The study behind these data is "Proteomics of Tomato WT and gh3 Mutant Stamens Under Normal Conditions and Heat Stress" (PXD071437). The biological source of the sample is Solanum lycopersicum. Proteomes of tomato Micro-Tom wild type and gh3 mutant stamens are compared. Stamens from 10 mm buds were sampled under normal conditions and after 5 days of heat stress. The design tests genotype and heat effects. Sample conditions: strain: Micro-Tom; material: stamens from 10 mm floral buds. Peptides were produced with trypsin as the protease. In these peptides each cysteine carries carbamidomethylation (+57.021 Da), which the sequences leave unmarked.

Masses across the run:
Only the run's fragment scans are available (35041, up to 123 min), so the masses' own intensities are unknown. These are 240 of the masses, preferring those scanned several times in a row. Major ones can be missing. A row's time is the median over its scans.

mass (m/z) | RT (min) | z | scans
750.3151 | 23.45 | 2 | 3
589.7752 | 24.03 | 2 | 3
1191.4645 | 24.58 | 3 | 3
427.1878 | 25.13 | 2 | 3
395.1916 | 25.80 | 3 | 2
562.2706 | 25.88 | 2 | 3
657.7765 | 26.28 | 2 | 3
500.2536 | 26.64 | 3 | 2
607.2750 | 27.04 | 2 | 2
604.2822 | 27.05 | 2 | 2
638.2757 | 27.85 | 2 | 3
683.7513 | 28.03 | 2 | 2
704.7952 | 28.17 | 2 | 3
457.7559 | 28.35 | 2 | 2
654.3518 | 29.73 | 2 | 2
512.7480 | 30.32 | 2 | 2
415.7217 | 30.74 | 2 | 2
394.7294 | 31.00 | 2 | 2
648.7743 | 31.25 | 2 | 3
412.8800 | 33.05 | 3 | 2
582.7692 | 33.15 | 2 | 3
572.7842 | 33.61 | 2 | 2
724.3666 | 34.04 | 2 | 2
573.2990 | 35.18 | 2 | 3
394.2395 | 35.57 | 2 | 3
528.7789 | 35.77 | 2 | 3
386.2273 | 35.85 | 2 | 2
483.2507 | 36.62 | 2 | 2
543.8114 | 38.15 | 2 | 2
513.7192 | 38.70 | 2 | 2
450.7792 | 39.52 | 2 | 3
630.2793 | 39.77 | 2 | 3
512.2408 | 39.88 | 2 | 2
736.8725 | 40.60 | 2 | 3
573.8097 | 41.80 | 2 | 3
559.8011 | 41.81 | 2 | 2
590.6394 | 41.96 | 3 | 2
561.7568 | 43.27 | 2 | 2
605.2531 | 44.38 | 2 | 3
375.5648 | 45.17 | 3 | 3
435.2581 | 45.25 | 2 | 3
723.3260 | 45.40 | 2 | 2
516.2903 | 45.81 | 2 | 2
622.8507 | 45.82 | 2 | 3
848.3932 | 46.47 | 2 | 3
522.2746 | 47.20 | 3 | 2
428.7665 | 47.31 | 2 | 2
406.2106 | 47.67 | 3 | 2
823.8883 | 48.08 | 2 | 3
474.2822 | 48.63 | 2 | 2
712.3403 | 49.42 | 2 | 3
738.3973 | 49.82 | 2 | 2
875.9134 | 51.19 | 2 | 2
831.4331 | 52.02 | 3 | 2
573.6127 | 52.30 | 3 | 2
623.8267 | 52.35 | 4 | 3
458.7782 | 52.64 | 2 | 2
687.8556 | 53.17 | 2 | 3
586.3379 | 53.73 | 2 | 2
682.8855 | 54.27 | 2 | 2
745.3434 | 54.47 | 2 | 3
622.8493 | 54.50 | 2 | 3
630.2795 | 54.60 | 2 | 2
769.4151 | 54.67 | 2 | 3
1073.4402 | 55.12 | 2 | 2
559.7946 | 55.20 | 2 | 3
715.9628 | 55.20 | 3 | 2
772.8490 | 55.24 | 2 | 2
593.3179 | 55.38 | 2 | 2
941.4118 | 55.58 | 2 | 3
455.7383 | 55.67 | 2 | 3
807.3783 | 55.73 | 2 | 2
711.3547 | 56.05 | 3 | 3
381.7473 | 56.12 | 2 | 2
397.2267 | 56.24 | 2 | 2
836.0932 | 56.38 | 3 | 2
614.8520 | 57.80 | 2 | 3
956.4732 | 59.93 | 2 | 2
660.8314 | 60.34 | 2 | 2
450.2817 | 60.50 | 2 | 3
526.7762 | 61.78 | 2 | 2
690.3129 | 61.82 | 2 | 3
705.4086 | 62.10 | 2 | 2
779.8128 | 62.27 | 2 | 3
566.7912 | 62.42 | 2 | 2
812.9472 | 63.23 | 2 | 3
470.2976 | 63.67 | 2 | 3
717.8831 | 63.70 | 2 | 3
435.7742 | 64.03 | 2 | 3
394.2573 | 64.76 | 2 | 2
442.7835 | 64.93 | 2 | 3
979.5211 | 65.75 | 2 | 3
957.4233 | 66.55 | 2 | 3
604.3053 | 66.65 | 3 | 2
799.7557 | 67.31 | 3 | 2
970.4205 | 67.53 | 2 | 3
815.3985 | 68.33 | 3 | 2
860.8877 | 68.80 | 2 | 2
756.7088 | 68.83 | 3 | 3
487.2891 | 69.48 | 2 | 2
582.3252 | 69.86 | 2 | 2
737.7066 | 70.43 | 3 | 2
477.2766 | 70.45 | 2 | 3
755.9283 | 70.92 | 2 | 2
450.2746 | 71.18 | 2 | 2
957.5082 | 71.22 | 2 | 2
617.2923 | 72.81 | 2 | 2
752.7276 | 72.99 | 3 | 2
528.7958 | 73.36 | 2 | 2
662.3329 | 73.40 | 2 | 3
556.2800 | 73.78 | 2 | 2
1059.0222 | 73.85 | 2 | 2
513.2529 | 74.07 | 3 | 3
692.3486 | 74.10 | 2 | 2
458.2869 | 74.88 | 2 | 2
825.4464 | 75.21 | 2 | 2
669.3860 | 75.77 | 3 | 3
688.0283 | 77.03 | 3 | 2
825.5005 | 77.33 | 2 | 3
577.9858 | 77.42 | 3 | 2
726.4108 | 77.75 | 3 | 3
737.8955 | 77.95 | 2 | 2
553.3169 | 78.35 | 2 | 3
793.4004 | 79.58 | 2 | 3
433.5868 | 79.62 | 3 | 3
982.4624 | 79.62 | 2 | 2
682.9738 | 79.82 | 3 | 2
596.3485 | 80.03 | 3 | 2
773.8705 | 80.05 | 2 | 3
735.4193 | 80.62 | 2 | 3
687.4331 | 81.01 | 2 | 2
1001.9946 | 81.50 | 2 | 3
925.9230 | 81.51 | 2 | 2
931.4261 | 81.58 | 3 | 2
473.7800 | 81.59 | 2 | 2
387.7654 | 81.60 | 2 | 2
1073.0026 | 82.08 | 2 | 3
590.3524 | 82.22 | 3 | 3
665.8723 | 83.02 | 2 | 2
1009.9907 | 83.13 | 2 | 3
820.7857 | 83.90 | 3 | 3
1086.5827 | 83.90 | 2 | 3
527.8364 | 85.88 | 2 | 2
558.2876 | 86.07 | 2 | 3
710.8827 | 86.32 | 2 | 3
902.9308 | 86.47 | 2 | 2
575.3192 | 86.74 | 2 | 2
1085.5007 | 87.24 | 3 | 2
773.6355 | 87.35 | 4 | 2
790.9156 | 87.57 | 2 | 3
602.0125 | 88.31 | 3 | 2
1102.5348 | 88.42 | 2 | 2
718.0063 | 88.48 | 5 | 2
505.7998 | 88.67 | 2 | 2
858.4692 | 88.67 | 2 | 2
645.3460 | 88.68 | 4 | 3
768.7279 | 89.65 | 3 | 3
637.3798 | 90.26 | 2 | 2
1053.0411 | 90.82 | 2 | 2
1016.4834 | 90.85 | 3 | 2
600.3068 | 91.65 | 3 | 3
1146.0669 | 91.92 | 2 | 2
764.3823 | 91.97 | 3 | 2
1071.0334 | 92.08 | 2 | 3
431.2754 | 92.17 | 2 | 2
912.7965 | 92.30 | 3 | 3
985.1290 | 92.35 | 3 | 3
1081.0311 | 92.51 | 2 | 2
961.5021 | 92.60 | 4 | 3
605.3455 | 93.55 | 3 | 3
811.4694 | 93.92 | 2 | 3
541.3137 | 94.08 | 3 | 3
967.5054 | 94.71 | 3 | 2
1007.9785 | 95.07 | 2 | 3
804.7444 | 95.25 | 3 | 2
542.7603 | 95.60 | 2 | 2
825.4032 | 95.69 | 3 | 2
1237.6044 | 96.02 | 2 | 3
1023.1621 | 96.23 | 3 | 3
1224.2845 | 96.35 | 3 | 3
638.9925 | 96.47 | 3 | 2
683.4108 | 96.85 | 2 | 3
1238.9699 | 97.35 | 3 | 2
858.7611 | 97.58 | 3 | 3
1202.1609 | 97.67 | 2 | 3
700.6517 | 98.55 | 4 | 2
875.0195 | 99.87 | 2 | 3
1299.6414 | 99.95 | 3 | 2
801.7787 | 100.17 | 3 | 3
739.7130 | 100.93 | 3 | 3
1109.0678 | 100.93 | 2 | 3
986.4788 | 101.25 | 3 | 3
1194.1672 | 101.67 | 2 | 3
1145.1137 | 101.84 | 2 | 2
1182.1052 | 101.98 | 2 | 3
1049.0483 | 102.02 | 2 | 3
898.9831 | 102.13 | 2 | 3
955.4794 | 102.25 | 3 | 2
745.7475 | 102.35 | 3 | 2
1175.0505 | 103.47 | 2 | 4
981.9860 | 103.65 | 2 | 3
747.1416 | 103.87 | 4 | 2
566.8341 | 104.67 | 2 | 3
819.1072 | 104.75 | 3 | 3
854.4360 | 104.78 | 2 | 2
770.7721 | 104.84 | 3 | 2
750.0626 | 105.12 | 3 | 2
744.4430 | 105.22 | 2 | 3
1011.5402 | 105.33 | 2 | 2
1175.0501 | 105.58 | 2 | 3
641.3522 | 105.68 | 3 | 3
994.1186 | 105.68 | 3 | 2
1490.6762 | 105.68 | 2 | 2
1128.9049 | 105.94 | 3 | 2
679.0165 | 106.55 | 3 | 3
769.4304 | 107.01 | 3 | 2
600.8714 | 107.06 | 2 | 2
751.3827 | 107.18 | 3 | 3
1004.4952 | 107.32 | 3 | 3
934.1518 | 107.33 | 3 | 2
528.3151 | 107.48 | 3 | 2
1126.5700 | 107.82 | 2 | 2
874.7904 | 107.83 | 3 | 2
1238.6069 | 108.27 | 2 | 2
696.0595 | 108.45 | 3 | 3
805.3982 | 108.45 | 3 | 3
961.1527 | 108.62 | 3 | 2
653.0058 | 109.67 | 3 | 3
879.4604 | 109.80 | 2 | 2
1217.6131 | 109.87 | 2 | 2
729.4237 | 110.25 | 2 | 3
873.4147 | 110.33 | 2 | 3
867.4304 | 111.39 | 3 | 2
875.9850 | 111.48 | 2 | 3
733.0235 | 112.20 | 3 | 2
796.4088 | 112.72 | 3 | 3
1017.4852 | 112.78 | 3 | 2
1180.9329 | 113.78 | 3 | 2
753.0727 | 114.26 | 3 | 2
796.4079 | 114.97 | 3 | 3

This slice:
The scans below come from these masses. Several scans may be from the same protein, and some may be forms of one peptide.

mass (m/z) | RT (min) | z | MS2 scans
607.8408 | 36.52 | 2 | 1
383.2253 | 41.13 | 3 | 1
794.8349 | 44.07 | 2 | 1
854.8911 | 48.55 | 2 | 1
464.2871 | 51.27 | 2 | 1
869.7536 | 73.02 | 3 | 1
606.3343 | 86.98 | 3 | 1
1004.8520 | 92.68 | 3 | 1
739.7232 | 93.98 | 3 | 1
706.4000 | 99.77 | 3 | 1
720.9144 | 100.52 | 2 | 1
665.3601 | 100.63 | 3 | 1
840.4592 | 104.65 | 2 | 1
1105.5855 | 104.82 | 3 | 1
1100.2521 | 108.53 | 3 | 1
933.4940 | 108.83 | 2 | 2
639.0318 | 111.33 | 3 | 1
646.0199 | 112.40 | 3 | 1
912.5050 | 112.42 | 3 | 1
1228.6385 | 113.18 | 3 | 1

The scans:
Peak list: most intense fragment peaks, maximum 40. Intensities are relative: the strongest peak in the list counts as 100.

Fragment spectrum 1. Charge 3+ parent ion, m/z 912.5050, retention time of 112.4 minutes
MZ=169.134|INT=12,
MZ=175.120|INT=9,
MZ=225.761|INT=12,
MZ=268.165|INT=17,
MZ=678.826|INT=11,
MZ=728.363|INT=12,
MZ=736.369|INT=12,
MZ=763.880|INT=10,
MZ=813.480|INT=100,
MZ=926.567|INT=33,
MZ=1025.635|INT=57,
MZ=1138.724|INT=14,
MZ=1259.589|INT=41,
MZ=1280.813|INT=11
Matched peaks: 175.120 y1, 268.165 internal PVA, 813.480 y7, 926.567 y8, 1025.635 y9, 1138.724 y10, 1259.589 b12, 1280.813 y12
ID: LVIDQGGGFEDQPVAAIVLPSLEIVR [90%]
From: Protein ACI14 (ACI14, A0A3Q7HZ34)

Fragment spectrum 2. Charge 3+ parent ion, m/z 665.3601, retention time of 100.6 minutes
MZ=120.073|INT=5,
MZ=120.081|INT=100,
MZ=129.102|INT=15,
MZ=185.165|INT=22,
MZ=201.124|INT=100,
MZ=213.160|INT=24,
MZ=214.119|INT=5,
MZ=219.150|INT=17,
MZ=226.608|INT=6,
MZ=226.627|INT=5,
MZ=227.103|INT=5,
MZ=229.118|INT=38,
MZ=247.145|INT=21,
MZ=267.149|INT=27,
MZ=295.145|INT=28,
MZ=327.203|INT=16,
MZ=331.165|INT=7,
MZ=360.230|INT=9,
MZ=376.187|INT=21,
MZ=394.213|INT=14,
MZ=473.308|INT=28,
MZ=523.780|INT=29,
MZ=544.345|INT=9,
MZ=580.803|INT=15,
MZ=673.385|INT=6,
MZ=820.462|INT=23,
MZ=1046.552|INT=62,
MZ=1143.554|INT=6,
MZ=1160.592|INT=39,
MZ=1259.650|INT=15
Matched peaks: 120.081 imm. F, 129.102 y1-H2O, 185.165 internal VL-CO, 201.124 a2, 213.160 internal VL, 214.119 internal VN, 219.150 internal FV-CO, 227.103 internal PE, 229.118 b2, 247.145 internal FV, 267.149 internal FF-CO, 295.145 internal FF, 327.203 internal LVN, 360.230 internal FVL, 376.187 b3, 394.213 internal FFV, 473.308 y4, 523.780 y9++, 544.345 y5, 580.803 y10++, 673.385 y6, 820.462 y7, 1046.552 y9, 1160.592 y10
ID: DLFFVLVNPEFEAPTKK [99%]
From: Homoserine kinase (A0A3Q7FYB9)

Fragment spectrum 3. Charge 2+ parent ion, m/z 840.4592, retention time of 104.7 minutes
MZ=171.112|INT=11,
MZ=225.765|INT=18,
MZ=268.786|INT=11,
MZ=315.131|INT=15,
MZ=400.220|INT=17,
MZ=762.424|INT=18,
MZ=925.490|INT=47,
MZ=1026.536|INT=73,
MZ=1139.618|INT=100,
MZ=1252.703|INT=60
Matched peaks: 315.131 b4, 762.424 y7, 925.490 y8, 1026.536 y9, 1139.618 y10, 1252.703 y11
ID: AGADIILTYFALQAGR [90%]
From: Delta-aminolevulinic acid dehydratase (A0A3Q7ILF6)

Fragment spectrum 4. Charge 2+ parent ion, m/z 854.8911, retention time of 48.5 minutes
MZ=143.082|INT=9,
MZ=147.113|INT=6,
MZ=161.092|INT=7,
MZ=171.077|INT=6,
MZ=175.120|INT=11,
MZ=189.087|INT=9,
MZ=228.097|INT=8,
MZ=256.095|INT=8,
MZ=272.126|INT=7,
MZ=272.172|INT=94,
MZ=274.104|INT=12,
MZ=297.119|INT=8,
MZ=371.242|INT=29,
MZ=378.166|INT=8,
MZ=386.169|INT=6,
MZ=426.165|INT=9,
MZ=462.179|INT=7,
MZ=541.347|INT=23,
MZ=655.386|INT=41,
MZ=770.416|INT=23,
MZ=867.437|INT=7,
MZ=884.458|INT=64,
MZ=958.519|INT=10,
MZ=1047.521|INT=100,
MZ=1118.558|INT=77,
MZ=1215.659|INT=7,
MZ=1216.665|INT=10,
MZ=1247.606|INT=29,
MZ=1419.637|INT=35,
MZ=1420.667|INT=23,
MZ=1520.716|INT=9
Matched peaks: 161.092 a2, 171.077 b2-H2O, 175.120 y1, 189.087 b2, 256.095 internal TGD-H2O, 272.126 b3-H2O, 272.172 y2, 274.104 internal TGD, 371.242 y3, 462.179 b5, 541.347 y5, 655.386 y6, 770.416 y7, 867.437 y8-NH3, 884.458 y8, 1047.521 y9, 1118.558 y10, 1247.606 y11, 1419.637 y13, 1520.716 y14
ID: TSTGDEAYNDNGLVPR [99%]
From: Delta-aminolevulinic acid dehydratase (A0A3Q7ILF6)

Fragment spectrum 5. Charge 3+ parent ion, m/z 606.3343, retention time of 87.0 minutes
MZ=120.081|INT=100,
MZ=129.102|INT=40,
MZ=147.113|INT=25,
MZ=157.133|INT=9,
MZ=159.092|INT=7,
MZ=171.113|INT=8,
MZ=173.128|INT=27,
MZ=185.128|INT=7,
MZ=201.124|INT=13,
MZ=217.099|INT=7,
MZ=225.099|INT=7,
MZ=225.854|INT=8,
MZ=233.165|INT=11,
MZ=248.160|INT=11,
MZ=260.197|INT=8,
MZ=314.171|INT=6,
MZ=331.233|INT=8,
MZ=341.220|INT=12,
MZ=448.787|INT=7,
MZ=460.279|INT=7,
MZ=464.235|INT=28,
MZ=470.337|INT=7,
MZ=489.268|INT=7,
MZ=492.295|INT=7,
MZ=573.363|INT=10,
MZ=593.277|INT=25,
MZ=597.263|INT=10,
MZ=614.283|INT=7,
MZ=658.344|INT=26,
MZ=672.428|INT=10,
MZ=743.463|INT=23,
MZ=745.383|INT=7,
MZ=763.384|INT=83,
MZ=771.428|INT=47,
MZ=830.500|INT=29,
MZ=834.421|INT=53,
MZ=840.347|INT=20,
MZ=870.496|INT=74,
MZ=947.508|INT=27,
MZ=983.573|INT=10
Matched peaks: 129.102 y1-H2O, 147.113 y1, 157.133 internal LA-CO, 171.113 internal GL, 173.128 internal LS-CO, 185.128 internal LA, 201.124 internal LS, 248.160 y2, 341.220 internal VLAG, 464.235 y4, 492.295 b9++, 593.277 y5, 658.344 b6, 745.383 y7-H2O, 763.384 y7, 771.428 b7, 834.421 y8, 870.496 b8, 947.508 y9, 983.573 b9
ID: KLSVDDLVLAGLESETK [99%]
From: Homoserine kinase (A0A3Q7FYB9)
Likely interfering peptide: SHGLSDQDFSAVIEALK, 3+, precursor 606.31. Ions: 225.099 b2, 260.197 y2, 331.233 y3, 460.279 y4, 573.363 y5, 597.263 b6, 672.428 y6, 743.463 y7, 830.500 y8, 840.347 b8

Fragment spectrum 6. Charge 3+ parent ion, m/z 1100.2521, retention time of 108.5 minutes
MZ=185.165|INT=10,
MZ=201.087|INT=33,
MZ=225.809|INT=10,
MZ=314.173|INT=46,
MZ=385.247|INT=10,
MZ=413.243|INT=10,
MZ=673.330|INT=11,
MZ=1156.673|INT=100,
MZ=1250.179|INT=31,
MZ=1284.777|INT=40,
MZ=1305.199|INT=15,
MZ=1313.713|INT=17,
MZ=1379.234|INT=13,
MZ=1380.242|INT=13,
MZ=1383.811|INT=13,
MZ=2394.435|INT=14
Matched peaks: 201.087 b2, 314.173 b3, 385.247 a4, 413.243 b4, 673.330 b6, 1156.673 y10, 1284.777 y11, 1383.811 y12
ID: EALVEMQADESEGADILLVKPGLPYLDIIR picked at isotope +1 [35%] / EALVEMQ[+0.9840]ADESEGADILLVKPGLPYLDIIR [25%]
From: Delta-aminolevulinic acid dehydratase (A0A3Q7ILF6), if the peptide is right

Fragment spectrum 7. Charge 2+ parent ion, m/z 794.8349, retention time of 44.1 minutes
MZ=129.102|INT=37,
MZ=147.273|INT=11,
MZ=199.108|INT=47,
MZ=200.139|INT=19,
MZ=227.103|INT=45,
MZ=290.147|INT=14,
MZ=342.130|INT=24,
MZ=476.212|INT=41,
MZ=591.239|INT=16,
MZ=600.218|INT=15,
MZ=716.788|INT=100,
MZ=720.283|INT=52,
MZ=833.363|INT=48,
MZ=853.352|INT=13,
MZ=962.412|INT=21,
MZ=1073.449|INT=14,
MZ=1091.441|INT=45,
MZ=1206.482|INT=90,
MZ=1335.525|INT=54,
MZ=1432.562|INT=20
Matched peaks: 129.102 a2, 199.108 internal PE-CO, 227.103 internal PE, 290.147 y2, 342.130 internal PED, 476.212 y4, 591.239 y5, 600.218 internal PEDEE, 716.788 y12++, 720.283 y6, 833.363 y7, 962.412 y8, 1073.449 y9-H2O, 1206.482 y10, 1335.525 y11
ID: GVPEDEELEDADRD [99%]
From: Sm protein F (LOC101260491, A0A3Q7JFT1)

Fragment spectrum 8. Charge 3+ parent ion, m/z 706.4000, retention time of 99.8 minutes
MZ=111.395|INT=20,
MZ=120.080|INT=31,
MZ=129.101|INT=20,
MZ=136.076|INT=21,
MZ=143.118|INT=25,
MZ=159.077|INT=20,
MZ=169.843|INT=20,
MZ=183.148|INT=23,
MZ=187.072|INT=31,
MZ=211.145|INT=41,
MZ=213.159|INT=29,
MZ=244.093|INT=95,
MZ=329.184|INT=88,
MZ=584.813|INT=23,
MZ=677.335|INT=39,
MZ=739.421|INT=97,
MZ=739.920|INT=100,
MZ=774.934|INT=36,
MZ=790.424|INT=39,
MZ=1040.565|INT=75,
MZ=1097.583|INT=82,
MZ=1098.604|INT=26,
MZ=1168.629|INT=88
Matched peaks: 159.077 a2, 183.148 internal PL-CO, 187.072 b2, 211.145 internal PL, 213.159 internal IV, 244.093 b3, 329.184 internal LGGT, 584.813 y11++, 677.335 y6, 739.421 y14++, 739.920 y14++ 13C, 774.934 y15++, 790.424 y7, 1040.565 y9, 1097.583 y10, 1168.629 y11
ID: GEGIVIAPLVAGHLLGGTTWR [90%]
From: Cleavage and polyadenylation specificity factor subunit 2 (LOC101254167, A0A3Q7FES3)

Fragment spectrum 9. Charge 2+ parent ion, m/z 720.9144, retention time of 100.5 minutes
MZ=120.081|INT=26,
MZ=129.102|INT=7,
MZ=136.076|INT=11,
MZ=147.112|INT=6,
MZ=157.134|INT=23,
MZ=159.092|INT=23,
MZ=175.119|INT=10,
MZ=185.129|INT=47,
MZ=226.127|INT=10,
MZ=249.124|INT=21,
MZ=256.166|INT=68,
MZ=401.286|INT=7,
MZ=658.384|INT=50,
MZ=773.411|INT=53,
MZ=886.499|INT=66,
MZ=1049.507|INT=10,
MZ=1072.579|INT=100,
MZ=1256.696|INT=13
Matched peaks: 157.134 a2, 159.092 imm. W, 175.119 y1, 185.129 b2, 256.166 b3, 401.286 y3, 658.384 y6, 773.411 y7, 886.499 y8, 1072.579 y9, 1256.696 y11
ID: IAAIWLDGAELLR [99%]
From: Peptide N-acetyl-beta-D-glucosaminyl asparaginase amidase A N-terminal domain-containing protein (LOC101262219, A0A3Q7GT02)

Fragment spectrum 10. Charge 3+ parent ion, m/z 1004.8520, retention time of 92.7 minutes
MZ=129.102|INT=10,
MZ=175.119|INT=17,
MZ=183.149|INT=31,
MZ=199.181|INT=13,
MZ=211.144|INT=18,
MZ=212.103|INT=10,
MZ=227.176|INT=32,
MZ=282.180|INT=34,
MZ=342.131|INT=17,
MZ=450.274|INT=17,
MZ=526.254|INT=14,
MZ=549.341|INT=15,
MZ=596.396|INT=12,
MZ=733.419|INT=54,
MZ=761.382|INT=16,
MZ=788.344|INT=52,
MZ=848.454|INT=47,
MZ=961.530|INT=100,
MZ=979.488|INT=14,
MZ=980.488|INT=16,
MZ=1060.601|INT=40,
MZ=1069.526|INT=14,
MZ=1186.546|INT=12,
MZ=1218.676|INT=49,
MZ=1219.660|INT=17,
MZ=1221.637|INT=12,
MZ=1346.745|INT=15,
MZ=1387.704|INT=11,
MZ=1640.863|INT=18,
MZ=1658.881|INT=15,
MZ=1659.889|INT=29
Matched peaks: 175.119 y1, 183.149 internal PI-CO, 211.144 internal PI, 212.103 internal PN, 282.180 internal PIA, 342.131 internal PED, 526.254 internal PEDLA, 549.341 b6-H2O, 733.419 y7, 848.454 y8, 961.530 y9, 1060.601 y10, 1218.676 y12, 1221.637 b12-H2O, 1346.745 y14, 1640.863 y17-H2O, 1658.881 y17, 1659.889 y17 13C
ID: VSVPIAPEDLAFDPNTGAGTVIDSGTVITR [90%]
From: Peptidase A1 domain-containing protein (LOC101248557, A0A3Q7JCD3)

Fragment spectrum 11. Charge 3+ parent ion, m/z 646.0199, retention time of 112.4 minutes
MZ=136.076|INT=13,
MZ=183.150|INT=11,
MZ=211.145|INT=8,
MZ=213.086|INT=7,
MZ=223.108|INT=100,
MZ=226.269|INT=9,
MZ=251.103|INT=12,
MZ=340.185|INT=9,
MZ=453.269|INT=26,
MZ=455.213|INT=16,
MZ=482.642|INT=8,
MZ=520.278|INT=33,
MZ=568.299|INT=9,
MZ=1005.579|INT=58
Matched peaks: 136.076 imm. Y, 183.150 internal PL-CO, 211.145 internal PL, 213.086 internal DP, 223.108 a2, 251.103 b2, 340.185 internal PLE, 453.269 internal PLEL, 455.213 internal DPLE, 520.278 y4, 1005.579 y8
ID: SYDPLELIPLKFPFEK [60%]
From: Homoserine kinase (A0A3Q7FYB9), if the peptide is right

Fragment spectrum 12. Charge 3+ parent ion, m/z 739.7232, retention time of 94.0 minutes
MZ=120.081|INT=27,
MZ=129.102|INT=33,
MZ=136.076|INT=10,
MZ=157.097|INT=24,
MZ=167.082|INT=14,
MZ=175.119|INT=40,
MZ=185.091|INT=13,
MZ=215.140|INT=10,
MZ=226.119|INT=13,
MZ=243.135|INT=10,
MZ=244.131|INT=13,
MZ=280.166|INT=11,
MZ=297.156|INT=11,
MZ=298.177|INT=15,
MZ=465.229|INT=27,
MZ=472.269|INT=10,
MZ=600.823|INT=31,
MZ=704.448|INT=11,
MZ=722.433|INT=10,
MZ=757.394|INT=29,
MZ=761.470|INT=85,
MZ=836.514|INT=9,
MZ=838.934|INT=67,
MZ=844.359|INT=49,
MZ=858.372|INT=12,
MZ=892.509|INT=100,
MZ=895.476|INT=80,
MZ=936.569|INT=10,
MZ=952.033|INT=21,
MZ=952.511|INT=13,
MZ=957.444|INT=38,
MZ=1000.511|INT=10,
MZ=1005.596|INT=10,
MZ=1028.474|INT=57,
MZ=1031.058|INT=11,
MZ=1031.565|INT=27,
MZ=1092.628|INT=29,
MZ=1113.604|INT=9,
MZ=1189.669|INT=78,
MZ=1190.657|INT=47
Matched peaks: 120.081 imm. F, 136.076 imm. Y, 157.097 internal PS-CO, 167.082 internal PS-H2O, 175.119 y1, 185.091 internal PS, 226.119 b3-H2O, 244.131 b3, 280.166 internal PSI-H2O, 298.177 internal PSI, 704.448 y6, 761.470 y7, 844.359 b8, 892.509 y8, 957.444 b9, 1005.596 y9, 1028.474 b10, 1092.628 y10, 1189.669 y11
ID: VSGYHADNIAPSIMGGFVLIR [98%]
From: Homoserine kinase (A0A3Q7FYB9)

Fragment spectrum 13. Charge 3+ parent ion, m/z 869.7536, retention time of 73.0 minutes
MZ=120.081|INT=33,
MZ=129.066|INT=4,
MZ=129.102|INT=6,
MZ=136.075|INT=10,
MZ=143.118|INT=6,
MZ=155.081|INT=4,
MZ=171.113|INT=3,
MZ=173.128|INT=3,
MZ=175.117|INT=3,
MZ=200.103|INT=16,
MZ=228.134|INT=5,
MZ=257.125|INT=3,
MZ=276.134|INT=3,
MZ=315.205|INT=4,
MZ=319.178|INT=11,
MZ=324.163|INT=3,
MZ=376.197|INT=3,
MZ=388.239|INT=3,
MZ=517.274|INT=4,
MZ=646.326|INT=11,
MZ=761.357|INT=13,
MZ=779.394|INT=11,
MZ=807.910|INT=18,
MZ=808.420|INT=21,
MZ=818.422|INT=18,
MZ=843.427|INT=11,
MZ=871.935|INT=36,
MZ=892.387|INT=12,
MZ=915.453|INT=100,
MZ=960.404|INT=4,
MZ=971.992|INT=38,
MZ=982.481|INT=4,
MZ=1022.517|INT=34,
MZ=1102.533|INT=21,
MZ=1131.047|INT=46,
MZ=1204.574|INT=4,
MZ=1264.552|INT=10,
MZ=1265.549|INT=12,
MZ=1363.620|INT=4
Matched peaks: 120.081 imm. F, 129.066 b2, 143.118 internal VA-CO, 155.081 internal GP, 171.113 internal VA, 175.117 y1, 200.103 b3, 276.134 internal GAF, 388.239 y3, 646.326 y5, 761.357 y6, 779.394 y14++, 807.910 y15++, 843.427 y16++, 871.935 y17++, 915.453 y18++, 960.404 y8-NH3, 971.992 y19++, 1022.517 y20++, 1102.533 y21++, 1131.047 y22++, 1204.574 y23++
ID: AGAFGCTISGAGPTLVAVTDDEERGR [99%]
From: Homoserine kinase (A0A3Q7FYB9)

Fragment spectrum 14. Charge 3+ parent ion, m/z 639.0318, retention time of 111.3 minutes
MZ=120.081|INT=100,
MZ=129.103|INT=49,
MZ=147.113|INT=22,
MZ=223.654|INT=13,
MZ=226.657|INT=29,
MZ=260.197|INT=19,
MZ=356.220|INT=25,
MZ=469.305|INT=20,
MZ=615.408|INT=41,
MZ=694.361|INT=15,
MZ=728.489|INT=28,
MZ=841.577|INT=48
Matched peaks: 120.081 imm. F, 129.103 y1-H2O, 147.113 y1, 260.197 y2, 356.220 internal EIL, 469.305 internal ILEL, 615.408 y5, 728.489 y6, 841.577 y7
ID: LKDPDTQFEILELLLK [90%]
From: Pulmonary surfactant-associated protein B (LOC101253930, A0A3Q7I0I0)

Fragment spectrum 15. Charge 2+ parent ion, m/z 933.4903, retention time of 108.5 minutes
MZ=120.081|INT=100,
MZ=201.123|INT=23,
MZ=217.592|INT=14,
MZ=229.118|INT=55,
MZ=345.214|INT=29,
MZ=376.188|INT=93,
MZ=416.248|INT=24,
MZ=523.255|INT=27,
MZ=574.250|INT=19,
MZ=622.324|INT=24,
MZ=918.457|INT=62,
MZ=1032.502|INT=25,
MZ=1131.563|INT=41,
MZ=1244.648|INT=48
Relative to scan 2, this peptide measures about 128.09 Da lighter. The peaks in common include that scan's b2 and b3. Shifted by that mass: that scan's y4 to 345.214 (y3 here), y5 to 416.248 (y4 here), y9 to 918.457 (y8 here), y10 to 1032.502 (y9 here).
Matched peaks: 120.081 imm. F, 201.123 a2, 229.118 b2, 345.214 y3, 376.188 b3, 416.248 y4, 523.255 b4, 574.250 internal PEFEA, 622.324 b5, 918.457 y8, 1032.502 y9, 1131.563 y10, 1244.648 y11
ID: DLFFVLVNPEFEAPTK [99%]
From: Homoserine kinase (A0A3Q7FYB9)

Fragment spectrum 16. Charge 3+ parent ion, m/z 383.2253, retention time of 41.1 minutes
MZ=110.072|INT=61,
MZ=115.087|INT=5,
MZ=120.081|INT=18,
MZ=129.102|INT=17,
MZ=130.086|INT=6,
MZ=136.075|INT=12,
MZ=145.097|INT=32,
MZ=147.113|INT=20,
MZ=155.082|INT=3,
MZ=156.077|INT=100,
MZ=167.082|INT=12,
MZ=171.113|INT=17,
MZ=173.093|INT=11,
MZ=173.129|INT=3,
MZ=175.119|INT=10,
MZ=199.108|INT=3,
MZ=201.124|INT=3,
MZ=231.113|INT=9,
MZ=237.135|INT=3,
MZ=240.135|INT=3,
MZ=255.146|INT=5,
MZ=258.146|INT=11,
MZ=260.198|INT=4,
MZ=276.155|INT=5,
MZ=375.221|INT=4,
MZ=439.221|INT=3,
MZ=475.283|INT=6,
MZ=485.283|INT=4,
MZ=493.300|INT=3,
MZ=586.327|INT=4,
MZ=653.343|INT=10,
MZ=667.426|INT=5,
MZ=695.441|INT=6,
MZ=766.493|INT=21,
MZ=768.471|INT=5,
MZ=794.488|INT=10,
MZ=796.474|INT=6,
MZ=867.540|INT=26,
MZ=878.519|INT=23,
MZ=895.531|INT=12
Matched peaks: no ion series assigned
ID: not identified

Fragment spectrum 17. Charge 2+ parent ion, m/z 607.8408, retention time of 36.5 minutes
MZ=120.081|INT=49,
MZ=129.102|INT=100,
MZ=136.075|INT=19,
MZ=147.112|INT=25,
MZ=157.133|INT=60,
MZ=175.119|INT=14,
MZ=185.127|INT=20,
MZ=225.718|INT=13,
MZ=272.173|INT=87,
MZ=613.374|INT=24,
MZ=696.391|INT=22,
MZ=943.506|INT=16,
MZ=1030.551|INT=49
Matched peaks: 157.133 a2, 175.119 y1, 185.127 b2, 272.173 y2, 613.374 y5, 943.506 b9, 1030.551 y9
ID: ALSSDKIVEPR [90%]
From: Homoserine kinase (A0A3Q7FYB9)

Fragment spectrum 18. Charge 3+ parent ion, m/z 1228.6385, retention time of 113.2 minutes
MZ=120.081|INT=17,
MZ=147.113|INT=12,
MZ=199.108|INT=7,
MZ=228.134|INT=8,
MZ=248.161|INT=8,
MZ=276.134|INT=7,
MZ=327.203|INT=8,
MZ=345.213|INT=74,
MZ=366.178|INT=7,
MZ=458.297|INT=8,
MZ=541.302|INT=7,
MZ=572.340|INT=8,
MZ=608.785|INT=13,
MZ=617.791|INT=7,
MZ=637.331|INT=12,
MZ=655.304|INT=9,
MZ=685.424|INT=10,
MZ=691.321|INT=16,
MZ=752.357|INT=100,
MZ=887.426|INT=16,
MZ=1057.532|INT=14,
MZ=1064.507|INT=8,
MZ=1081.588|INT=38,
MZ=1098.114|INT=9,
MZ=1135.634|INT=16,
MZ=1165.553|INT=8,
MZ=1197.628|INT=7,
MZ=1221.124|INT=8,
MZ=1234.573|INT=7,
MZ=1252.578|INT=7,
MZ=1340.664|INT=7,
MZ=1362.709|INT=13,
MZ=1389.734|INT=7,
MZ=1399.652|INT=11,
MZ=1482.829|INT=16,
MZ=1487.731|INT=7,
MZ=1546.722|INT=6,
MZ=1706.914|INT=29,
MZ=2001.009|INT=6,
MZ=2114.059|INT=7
Matched peaks: 120.081 imm. F, 147.113 y1, 541.302 y10++, 1081.588 y10, 1340.664 y13, 1487.731 y14
ID: TNAVAFAGLSSQNPGVITIANAVFGSDPPINDDVLAK [60%]
From: Germin-like protein (LOC101253729, A0A3Q7F9M8), if the peptide is right

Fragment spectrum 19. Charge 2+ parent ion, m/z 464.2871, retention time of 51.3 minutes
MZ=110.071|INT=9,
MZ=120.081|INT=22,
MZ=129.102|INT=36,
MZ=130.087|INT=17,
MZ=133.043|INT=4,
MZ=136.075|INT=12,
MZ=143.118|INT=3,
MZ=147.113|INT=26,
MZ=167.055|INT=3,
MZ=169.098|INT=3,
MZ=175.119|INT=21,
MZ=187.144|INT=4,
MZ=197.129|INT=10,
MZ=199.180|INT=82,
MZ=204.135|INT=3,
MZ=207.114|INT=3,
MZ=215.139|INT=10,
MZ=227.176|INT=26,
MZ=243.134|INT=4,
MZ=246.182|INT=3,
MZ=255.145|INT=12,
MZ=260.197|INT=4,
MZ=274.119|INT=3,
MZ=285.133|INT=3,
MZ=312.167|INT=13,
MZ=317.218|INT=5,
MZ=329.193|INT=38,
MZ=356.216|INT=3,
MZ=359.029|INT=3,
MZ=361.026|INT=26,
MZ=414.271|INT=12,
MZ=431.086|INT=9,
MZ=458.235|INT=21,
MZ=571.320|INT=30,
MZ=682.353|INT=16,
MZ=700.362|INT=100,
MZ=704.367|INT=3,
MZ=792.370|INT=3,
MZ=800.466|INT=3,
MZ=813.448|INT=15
Matched peaks: no ion series assigned
ID: no peptide assigned
Some peaks fit a peptide that may have been co-isolated: LIEIEGPR, 2+, precursor 463.77. Ions: 175.119 y1, 227.176 b2, 329.193 y3, 356.216 b3, 458.235 y4, 571.320 y5, 700.362 y6, 813.448 y7

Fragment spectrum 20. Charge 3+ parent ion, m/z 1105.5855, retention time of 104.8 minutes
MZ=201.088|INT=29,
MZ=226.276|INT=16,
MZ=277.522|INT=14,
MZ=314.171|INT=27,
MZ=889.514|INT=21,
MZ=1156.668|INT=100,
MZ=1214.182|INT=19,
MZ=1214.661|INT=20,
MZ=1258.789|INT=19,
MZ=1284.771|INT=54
Matched peaks: 201.088 b2, 314.171 b3, 889.514 y7, 1156.668 y10, 1284.771 y11
ID: EALVEM[+15.9949]QADESEGADILLVKPGLPYLDIIR picked at isotope +1 [60%]
From: Delta-aminolevulinic acid dehydratase (A0A3Q7ILF6), if the peptide is right

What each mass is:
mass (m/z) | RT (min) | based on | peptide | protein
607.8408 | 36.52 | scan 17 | ALSSDKIVEPR | Homoserine kinase (A0A3Q7FYB9)
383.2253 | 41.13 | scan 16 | not assigned | -
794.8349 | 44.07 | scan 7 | GVPEDEELEDADRD | Sm protein F (A0A3Q7JFT1)
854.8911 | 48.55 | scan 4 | TSTGDEAYNDNGLVPR | Delta-aminolevulinic acid dehydratase (A0A3Q7ILF6)
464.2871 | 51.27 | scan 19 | not assigned | -
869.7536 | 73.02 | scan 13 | AGAFGCTISGAGPTLVAVTDDEERGR | Homoserine kinase (A0A3Q7FYB9)
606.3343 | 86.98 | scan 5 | KLSVDDLVLAGLESETK | Homoserine kinase (A0A3Q7FYB9)
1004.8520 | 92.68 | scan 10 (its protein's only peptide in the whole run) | VSVPIAPEDLAFDPNTGAGTVIDSGTVITR | Peptidase A1 domain-containing protein (A0A3Q7JCD3) (rests on one peptide)
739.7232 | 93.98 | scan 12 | VSGYHADNIAPSIMGGFVLIR | Homoserine kinase (A0A3Q7FYB9)
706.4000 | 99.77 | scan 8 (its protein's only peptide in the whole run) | GEGIVIAPLVAGHLLGGTTWR | Cleavage and polyadenylation specificity factor subunit 2 (A0A3Q7FES3) (rests on one peptide)
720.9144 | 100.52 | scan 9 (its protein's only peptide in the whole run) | IAAIWLDGAELLR | Peptide N-acetyl-beta-D-glucosaminyl asparaginase amidase A N-terminal domain-containing protein (A0A3Q7GT02) (rests on one peptide)
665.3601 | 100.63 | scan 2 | DLFFVLVNPEFEAPTKK | Homoserine kinase (A0A3Q7FYB9)
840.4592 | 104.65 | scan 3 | AGADIILTYFALQAGR | Delta-aminolevulinic acid dehydratase (A0A3Q7ILF6)
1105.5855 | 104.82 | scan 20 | EALVEM[+15.9949]QADESEGADILLVKPGLPYLDIIR picked at isotope +1 (uncertain) | Delta-aminolevulinic acid dehydratase (A0A3Q7ILF6), if the peptide is right
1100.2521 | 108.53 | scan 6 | EALVEMQADESEGADILLVKPGLPYLDIIR picked at isotope +1 (only a guess) | Delta-aminolevulinic acid dehydratase (A0A3Q7ILF6), if the peptide is right
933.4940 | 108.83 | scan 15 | DLFFVLVNPEFEAPTK | Homoserine kinase (A0A3Q7FYB9)
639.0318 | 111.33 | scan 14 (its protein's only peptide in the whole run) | LKDPDTQFEILELLLK | Pulmonary surfactant-associated protein B (A0A3Q7I0I0) (rests on one peptide)
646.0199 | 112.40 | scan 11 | SYDPLELIPLKFPFEK (uncertain) | Homoserine kinase (A0A3Q7FYB9), if the peptide is right
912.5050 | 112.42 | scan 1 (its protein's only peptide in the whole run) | LVIDQGGGFEDQPVAAIVLPSLEIVR | ACI14 (rests on one peptide)
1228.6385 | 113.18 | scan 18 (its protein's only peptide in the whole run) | TNAVAFAGLSSQNPGVITIANAVFGSDPPINDDVLAK (uncertain) | Germin-like protein (A0A3Q7F9M8), if the peptide is right (rests on one peptide)

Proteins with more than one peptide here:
- Scans 2, 5, 12, 13, 15 and 17: 6 peptides of Homoserine kinase (A0A3Q7FYB9). These scans cover residues 155-192, 209-225, 264-274 and 292-317 of its 355 residues. Scan 11 may belong here too.
- Scans 3 and 4: 2 peptides of Delta-aminolevulinic acid dehydratase (A0A3Q7ILF6). These scans cover residues 212-227 and 432-447 of its 454 residues. Scans 6 and 20 may belong here too.